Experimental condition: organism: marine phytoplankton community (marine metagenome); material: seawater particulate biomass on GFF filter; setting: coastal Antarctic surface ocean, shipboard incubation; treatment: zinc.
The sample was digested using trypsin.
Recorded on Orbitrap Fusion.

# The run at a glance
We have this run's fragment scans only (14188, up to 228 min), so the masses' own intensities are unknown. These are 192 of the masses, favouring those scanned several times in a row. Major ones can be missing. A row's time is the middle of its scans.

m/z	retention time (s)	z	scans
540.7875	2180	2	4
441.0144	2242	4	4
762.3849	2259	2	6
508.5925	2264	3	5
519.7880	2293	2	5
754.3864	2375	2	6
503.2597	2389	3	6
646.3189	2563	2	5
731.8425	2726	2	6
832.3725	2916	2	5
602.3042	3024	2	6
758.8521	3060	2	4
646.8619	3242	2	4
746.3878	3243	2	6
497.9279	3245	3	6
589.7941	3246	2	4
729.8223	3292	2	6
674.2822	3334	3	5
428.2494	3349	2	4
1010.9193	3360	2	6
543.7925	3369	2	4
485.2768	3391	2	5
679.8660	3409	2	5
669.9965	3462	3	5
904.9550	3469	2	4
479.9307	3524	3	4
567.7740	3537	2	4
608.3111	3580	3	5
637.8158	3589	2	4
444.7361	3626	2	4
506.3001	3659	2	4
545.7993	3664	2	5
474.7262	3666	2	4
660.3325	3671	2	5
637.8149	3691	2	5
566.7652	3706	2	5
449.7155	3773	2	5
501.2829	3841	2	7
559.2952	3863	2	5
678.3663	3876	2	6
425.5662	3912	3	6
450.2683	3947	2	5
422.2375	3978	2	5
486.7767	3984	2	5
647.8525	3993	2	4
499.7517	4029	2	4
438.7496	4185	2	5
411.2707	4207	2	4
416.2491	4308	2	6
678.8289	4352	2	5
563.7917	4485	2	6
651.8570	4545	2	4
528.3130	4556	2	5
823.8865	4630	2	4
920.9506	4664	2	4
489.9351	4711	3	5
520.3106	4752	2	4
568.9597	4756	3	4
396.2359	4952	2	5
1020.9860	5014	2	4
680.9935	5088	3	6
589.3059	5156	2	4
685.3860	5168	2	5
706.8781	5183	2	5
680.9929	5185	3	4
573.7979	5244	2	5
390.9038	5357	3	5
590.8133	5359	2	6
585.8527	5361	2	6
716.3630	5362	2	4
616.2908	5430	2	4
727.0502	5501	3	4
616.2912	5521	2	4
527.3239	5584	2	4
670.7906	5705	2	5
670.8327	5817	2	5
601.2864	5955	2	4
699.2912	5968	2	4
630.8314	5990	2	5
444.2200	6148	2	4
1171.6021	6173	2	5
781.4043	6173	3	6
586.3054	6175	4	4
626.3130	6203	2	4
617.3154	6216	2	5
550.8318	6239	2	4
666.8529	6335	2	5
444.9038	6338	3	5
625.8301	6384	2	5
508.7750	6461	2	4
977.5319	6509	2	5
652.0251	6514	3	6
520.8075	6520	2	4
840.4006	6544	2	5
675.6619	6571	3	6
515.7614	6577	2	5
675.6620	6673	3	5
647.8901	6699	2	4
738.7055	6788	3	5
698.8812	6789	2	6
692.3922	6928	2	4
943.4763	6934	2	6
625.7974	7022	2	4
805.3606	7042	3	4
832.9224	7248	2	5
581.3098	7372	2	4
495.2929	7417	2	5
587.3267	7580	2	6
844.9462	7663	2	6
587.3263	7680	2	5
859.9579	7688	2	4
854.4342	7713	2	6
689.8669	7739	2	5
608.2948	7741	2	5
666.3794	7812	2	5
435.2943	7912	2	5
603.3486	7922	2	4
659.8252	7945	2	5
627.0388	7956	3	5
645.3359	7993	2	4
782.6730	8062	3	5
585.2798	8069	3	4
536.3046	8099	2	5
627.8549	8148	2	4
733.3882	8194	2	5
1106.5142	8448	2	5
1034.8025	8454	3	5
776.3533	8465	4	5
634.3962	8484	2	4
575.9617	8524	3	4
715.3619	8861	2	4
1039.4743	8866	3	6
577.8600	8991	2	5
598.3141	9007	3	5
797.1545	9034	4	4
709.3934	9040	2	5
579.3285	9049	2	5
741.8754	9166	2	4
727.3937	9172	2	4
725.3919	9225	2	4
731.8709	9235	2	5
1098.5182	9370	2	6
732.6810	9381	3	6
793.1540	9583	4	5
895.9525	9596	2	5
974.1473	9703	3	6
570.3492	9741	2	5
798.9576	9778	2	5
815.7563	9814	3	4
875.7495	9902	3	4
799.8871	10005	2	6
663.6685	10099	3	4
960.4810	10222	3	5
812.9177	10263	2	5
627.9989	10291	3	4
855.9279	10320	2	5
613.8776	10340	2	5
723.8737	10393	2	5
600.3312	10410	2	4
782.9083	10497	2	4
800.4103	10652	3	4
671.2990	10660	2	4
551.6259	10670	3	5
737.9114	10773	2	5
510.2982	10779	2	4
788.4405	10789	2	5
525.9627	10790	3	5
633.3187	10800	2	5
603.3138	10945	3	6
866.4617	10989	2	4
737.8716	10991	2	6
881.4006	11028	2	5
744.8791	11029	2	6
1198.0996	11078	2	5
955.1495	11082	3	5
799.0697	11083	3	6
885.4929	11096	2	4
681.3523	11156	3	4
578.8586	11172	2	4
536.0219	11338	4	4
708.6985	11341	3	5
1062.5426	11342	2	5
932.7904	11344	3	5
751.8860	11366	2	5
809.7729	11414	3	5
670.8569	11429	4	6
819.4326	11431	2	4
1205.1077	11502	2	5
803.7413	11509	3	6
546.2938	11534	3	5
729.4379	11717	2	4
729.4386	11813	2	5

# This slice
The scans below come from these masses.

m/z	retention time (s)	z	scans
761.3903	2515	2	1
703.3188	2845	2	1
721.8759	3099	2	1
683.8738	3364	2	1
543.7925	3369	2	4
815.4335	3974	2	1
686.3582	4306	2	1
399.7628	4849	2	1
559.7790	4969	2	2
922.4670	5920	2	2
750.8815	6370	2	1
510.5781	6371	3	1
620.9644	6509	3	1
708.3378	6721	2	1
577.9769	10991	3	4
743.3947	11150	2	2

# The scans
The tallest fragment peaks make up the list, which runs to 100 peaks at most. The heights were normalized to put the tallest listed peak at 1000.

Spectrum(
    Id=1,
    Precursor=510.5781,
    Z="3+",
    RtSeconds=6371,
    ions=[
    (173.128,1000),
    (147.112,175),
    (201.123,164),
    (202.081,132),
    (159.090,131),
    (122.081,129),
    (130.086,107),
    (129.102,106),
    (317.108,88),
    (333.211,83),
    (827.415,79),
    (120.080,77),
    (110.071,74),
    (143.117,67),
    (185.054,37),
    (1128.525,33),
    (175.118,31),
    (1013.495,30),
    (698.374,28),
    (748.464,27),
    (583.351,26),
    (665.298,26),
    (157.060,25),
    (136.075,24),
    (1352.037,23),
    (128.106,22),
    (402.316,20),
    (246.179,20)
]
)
Best hit: SLSNDWEDH[Oxidation]LAVK
How sure: 50%
Peak identities: imm(H) at 110.071, y1-H2O at 129.102, y1-NH3 at 130.086, y1 at 147.112, imm(W) at 159.090, a2 at 173.128, b2 at 201.123, internal SN at 202.081, y2 at 246.179, internal SND at 317.108, y5 at 583.351, y11²⁺ at 665.298, y6 at 698.374, y7 at 827.415, y8 at 1013.495, y9 at 1128.525

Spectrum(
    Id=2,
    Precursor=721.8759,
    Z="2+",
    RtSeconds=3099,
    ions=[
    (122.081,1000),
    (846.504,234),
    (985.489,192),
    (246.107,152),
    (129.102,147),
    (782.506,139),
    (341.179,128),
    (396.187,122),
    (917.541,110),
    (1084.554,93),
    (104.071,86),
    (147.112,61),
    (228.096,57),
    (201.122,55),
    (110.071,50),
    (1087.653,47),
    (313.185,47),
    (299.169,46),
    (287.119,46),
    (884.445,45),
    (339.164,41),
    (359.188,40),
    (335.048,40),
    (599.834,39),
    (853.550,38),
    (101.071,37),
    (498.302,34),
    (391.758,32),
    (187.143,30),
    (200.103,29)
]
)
Best hit: SGTIVTAEDAHTIK
How sure: 90%
Peak identities: imm(H) at 110.071, y1-H2O at 129.102, y1 at 147.112, b3-H2O at 228.096, b3 at 246.107, b4-H2O at 341.179, b4 at 359.188, y4 at 498.302, y8 at 884.445, y9 at 985.489, y10 at 1084.554

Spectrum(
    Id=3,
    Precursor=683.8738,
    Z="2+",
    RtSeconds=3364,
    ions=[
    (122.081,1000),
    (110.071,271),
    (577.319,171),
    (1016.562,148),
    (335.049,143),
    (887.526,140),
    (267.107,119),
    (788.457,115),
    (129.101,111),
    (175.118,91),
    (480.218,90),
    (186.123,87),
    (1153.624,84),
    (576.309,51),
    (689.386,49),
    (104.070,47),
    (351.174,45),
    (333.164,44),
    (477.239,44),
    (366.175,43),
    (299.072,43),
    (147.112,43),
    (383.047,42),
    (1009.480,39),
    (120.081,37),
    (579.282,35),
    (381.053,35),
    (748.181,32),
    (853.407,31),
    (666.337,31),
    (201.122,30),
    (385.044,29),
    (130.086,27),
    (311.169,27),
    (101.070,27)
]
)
Best hit: QVHDVVLVGGSTR
How sure: 99%
Peak identities: a1 at 101.070, imm(H) at 110.071, y1 at 175.118, y5 at 477.239, b4 at 480.218, y6 at 576.309, b5 at 579.282, y7 at 689.386, y8 at 788.457, y9 at 887.526

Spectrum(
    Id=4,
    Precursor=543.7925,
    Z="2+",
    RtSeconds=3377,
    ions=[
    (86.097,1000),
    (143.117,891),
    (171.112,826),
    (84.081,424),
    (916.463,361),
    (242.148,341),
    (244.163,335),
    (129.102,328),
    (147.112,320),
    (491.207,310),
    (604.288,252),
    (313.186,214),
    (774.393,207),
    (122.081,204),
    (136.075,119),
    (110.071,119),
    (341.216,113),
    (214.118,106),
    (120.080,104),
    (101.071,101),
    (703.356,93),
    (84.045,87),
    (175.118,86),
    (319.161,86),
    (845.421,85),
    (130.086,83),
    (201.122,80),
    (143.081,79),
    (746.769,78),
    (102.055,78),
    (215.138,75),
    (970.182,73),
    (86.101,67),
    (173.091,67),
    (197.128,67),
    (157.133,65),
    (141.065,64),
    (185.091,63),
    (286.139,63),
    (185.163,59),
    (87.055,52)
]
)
Best hit: AVAAAVGMP[Oxidation]GAR
How sure: 65%
Competing matches: AVAAAVGM[Oxidation]PGAR (35%)
Same sequence; the site is what is uncertain.
Peak identities (first sequence): internal AA at 143.081, a2 at 143.117, b2 at 171.112, y1 at 175.118, internal AAA at 214.118, b3 at 242.148, b4 at 313.186, y6 at 604.288, y7 at 703.356, y8 at 774.393, y9 at 845.421, y10 at 916.463

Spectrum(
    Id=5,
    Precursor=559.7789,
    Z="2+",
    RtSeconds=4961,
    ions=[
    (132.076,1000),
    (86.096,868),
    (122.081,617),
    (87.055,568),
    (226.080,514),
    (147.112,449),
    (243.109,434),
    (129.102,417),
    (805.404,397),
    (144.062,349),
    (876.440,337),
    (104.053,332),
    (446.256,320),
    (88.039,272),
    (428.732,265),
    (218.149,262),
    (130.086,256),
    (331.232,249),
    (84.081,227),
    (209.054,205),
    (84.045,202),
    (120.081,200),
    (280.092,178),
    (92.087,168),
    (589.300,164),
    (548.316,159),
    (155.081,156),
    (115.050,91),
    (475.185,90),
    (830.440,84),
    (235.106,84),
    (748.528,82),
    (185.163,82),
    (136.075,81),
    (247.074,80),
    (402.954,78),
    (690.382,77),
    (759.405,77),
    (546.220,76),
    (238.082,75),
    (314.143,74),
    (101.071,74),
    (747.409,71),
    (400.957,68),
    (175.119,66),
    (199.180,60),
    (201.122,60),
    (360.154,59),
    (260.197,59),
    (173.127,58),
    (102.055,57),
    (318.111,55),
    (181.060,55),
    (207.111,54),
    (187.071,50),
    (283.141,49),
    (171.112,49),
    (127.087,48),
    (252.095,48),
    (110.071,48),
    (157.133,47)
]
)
Best hit: NQADMIDLAK
How sure: 99%
Peak identities: imm(Q-NH3) at 84.045, imm(K-NH3) at 84.081, imm(L/I) at 86.096, a1 at 87.055, imm(D) at 88.039, imm(Q) at 101.071, imm(M) at 104.053, y1-H2O at 129.102, y1-NH3 at 130.086, y1 at 147.112, internal AD at 187.071, y2-NH3 at 201.122, y2 at 218.149, b2-NH3 at 226.080, b2 at 243.109, internal DM at 247.074, b3 at 314.143, internal ADM at 318.111, y3 at 331.232, internal DMI at 360.154, y4 at 446.256, internal DMID at 475.185, y6 at 690.382, y7 at 805.404, y8 at 876.440

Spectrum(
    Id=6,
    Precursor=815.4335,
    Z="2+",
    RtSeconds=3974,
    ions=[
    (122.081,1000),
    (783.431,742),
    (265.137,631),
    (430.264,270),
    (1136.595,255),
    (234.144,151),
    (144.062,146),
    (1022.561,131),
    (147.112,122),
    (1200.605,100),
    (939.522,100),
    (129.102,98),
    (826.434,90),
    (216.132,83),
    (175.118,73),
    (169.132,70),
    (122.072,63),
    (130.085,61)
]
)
Best hit: unassigned

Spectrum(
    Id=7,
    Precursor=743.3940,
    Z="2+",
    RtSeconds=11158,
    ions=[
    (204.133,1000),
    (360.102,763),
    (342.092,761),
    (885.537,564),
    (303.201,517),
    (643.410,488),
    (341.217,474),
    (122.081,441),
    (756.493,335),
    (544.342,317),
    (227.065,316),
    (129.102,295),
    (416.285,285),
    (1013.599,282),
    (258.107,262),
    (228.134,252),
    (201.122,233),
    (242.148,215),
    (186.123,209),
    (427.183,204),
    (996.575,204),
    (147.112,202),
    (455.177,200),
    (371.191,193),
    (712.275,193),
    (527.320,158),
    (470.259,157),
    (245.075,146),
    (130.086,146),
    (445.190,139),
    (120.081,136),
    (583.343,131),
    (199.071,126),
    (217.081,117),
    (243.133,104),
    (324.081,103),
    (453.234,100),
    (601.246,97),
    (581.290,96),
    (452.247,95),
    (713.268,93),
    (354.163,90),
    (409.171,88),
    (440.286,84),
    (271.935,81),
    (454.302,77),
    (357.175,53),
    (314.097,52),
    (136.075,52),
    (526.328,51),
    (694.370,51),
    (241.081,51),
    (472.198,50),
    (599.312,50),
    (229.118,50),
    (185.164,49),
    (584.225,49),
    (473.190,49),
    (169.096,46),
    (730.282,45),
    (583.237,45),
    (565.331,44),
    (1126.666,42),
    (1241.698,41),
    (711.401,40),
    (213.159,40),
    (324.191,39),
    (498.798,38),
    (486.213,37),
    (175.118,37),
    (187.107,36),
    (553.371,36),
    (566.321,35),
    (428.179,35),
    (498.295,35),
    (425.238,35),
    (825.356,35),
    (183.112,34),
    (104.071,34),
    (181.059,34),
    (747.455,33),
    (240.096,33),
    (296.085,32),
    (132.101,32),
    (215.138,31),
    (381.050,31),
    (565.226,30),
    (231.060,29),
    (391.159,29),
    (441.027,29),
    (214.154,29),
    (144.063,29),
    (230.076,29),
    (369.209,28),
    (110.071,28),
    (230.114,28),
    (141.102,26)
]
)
Best hit: EDDLQEIVQLVGK
How sure: 99%
Peak identities: y1-H2O at 129.102, y1-NH3 at 130.086, y1 at 147.112, internal IV-CO at 185.164, y2-H2O at 186.123, y2-NH3 at 187.107, internal DL-CO at 201.122, y2 at 204.133, internal IV at 213.159, internal LQ-CO at 214.154, internal EI-CO at 215.138, a2 at 217.081, b2-H2O at 227.065, internal VQ at 228.134, internal DL at 229.118, internal QE-CO at 230.114, internal DD at 231.060, internal QE-H2O at 240.096, internal LQ at 242.148, internal EI at 243.133, b2 at 245.075, internal QE at 258.107, y3 at 303.201, internal IVQ at 341.217, b3-H2O at 342.092, internal DLQ at 357.175, b3 at 360.102, internal LQE at 371.191, y4 at 416.285, internal VQLV at 440.286, a4 at 445.190, internal IVQL at 454.302, b4-H2O at 455.177, internal QEIV at 470.259, internal DDLQ at 472.198, b4 at 473.190, internal DLQE at 486.213, y9-H2O²⁺ at 498.295, y9-H2O²⁺+i at 498.798, y5-NH3 at 527.320, y5 at 544.342, b5-H2O at 583.237, b5 at 601.246, y6 at 643.410, b6-H2O at 712.275, b6 at 730.282, y7 at 756.493, b7-H2O at 825.356, y8 at 885.537, y9-NH3 at 996.575, y9 at 1013.599, y11 at 1241.698

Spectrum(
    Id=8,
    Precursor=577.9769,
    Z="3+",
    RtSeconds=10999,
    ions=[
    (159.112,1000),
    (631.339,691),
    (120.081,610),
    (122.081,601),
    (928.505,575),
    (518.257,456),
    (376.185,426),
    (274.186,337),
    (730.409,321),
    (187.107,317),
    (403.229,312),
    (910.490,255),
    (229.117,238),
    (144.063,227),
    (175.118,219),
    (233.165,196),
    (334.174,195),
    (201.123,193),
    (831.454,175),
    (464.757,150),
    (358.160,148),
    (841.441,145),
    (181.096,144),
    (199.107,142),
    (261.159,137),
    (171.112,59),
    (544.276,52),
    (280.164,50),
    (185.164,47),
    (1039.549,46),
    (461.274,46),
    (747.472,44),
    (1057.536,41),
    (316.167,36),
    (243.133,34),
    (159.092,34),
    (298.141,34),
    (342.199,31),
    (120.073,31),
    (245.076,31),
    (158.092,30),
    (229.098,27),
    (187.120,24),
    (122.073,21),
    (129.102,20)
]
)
Best hit: SIFVDLEPTVVDEIR
How sure: 98%
Peak identities: imm(F) at 120.081, y1-NH3 at 158.092, y1 at 175.118, b2 at 201.123, internal DLE at 358.160, y8²⁺ at 464.757, b5-H2O at 544.276, y5 at 631.339, y6 at 730.409, y7 at 831.454, y8-H2O at 910.490, y8 at 928.505

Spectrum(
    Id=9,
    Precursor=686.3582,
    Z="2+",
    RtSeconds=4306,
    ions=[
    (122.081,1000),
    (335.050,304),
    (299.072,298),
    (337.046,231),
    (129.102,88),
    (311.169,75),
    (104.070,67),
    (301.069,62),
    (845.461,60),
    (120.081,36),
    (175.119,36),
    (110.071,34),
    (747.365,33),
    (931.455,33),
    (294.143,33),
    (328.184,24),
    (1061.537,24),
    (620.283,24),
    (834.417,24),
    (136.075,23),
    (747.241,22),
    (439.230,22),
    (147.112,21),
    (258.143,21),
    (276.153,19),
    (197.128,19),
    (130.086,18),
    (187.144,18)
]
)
Best hit: NPVQVTIGTADEK
How sure: 90%
Peak identities: y1-H2O at 129.102, y1-NH3 at 130.086, y1 at 147.112, y2-H2O at 258.143, y2 at 276.153, b3-NH3 at 294.143, b3 at 311.169, b4 at 439.230, y6 at 620.283, y8 at 834.417, y10 at 1061.537

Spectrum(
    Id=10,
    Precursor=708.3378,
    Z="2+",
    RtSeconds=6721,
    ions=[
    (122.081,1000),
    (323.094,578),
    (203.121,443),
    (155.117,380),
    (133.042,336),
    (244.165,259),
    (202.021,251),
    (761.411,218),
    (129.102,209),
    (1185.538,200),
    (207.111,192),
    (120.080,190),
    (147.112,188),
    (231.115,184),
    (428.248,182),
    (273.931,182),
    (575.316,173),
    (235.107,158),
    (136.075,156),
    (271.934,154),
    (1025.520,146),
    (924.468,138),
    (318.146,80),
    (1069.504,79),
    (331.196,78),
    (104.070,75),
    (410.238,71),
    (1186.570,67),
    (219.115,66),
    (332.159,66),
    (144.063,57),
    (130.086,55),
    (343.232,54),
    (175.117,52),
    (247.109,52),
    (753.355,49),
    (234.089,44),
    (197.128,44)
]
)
Best hit: VMC[Carbamidomethyl]TYSVFPSPK
How sure: 99%
Peak identities: imm(F) at 120.080, y1-H2O at 129.102, y1-NH3 at 130.086, imm(C(cam)) at 133.042, imm(Y) at 136.075, y1 at 147.112, a2 at 203.121, b2 at 231.115, y2 at 244.165, y3 at 331.196, internal FPS at 332.159, y4-H2O at 410.238, y4 at 428.248, y5 at 575.316, y7 at 761.411, y8 at 924.468, y9 at 1025.520, y10 at 1185.538

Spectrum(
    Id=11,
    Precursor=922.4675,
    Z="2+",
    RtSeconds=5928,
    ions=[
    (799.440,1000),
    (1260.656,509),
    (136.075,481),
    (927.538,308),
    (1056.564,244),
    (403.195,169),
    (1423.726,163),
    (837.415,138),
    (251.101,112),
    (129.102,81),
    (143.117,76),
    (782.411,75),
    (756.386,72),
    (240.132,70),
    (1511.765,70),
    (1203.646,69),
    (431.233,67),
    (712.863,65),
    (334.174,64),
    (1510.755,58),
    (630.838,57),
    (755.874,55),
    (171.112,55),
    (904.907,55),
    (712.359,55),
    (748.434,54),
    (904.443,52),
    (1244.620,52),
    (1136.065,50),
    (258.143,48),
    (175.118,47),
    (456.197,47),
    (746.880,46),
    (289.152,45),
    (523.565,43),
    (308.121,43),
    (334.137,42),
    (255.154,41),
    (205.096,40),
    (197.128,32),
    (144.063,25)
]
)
Best hit: GIYSYGFEKPSAIQQR
How sure: 99%
Peak identities: imm(Y) at 136.075, a2 at 143.117, b2 at 171.112, y1 at 175.118, internal GF at 205.096, internal EK-H2O at 240.132, internal YS at 251.101, internal EK at 258.143, internal SYG at 308.121, internal GFE at 334.137, b3 at 334.174, b4-H2O at 403.195, y3 at 431.233, y11²⁺ at 630.838, y12²⁺ at 712.359, y12²⁺+i at 712.863, y13-H2O²⁺ at 746.880, y13²⁺ at 755.874, y7-NH3 at 782.411, y7 at 799.440, y14²⁺ at 837.415, y8 at 927.538, y9 at 1056.564, y10 at 1203.646, y11 at 1260.656, y12 at 1423.726, y13 at 1510.755, y13+i at 1511.765

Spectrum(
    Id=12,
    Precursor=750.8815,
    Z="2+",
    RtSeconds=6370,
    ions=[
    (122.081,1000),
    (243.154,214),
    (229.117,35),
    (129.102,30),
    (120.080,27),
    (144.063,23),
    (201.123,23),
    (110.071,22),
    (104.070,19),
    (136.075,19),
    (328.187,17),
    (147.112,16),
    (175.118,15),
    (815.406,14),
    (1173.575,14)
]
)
Best hit: DLVLNMGYSHPVR
How sure: 90%
Peak identities: imm(H) at 110.071, imm(Y) at 136.075, y1 at 175.118, a2 at 201.123, b2 at 229.117, b3 at 328.187, y7 at 815.406, y10 at 1173.575

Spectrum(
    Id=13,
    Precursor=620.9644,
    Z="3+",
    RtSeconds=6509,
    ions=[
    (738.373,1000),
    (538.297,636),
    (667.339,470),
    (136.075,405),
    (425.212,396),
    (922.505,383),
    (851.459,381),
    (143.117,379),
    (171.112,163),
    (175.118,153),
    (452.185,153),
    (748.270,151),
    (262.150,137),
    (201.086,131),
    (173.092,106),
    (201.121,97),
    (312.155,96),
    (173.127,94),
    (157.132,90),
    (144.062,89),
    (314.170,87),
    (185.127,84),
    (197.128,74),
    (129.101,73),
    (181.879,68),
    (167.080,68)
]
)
Best hit: AVAM[Oxidation]M[Oxidation]SNTTAIAELYSR
How sure: 99%
Peak identities: imm(Y) at 136.075, a2 at 143.117, internal AI-CO at 157.132, b2 at 171.112, internal TA at 173.092, y1 at 175.118, internal AI at 185.127, internal AE at 201.086, y2 at 262.150, internal IAE at 314.170, y3 at 425.212, y4 at 538.297, y5 at 667.339, y6 at 738.373, y7 at 851.459

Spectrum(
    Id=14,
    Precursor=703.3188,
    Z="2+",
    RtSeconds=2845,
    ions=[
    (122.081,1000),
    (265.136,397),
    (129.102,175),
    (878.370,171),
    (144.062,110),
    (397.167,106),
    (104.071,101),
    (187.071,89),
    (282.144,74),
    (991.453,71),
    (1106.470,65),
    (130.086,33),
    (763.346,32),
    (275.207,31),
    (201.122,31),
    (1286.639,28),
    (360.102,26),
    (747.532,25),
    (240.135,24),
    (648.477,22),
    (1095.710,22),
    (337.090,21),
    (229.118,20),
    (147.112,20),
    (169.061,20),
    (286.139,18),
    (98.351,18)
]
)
Best hit: EGLDIDDEDEKK
How sure: 99%
Peak identities: y1-H2O at 129.102, y1-NH3 at 130.086, y1 at 147.112, b2-H2O at 169.061, b2 at 187.071, y2 at 275.207, b3-H2O at 282.144, internal GLD at 286.139, internal DDE at 360.102, b4-H2O at 397.167, y6 at 763.346, y7 at 878.370, y8 at 991.453, y9 at 1106.470

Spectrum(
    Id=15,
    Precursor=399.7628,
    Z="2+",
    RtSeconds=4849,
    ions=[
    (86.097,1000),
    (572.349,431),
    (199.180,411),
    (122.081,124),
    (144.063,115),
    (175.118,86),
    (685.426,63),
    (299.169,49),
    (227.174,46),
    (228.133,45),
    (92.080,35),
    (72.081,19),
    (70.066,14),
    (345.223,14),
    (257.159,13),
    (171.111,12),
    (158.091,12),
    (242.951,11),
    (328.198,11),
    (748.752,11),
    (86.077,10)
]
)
Best hit: unidentified

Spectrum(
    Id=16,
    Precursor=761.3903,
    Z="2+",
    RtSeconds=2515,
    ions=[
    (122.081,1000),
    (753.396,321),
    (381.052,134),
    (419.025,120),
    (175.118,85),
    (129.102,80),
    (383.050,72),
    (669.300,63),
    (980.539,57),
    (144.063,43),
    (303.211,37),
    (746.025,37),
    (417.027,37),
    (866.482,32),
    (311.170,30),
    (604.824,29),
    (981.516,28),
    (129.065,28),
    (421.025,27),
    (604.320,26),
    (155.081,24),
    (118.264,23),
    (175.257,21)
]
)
Best hit: GAADGGLNIPHSEKR
How sure: 99%
Peak identities: b2 at 129.065, y1 at 175.118, y2 at 303.211, y6 at 753.396, y7 at 866.482

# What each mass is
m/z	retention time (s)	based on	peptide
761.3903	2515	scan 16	GAADGGLNIPHSEKR
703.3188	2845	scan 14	EGLDIDDEDEKK
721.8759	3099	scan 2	SGTIVTAEDAHTIK
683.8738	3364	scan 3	QVHDVVLVGGSTR
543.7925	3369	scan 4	AVAAAVGMP[Oxidation]GAR (site uncertain)
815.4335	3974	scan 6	no label
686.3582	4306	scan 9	NPVQVTIGTADEK
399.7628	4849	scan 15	no label
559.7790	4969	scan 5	NQADMIDLAK
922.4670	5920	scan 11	GIYSYGFEKPSAIQQR
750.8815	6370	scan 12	DLVLNMGYSHPVR
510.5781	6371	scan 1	SLSNDWEDH[Oxidation]LAVK (only a guess)
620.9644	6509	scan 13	AVAM[Oxidation]M[Oxidation]SNTTAIAELYSR
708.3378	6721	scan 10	VMC[Carbamidomethyl]TYSVFPSPK
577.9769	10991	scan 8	SIFVDLEPTVVDEIR
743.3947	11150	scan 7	EDDLQEIVQLVGK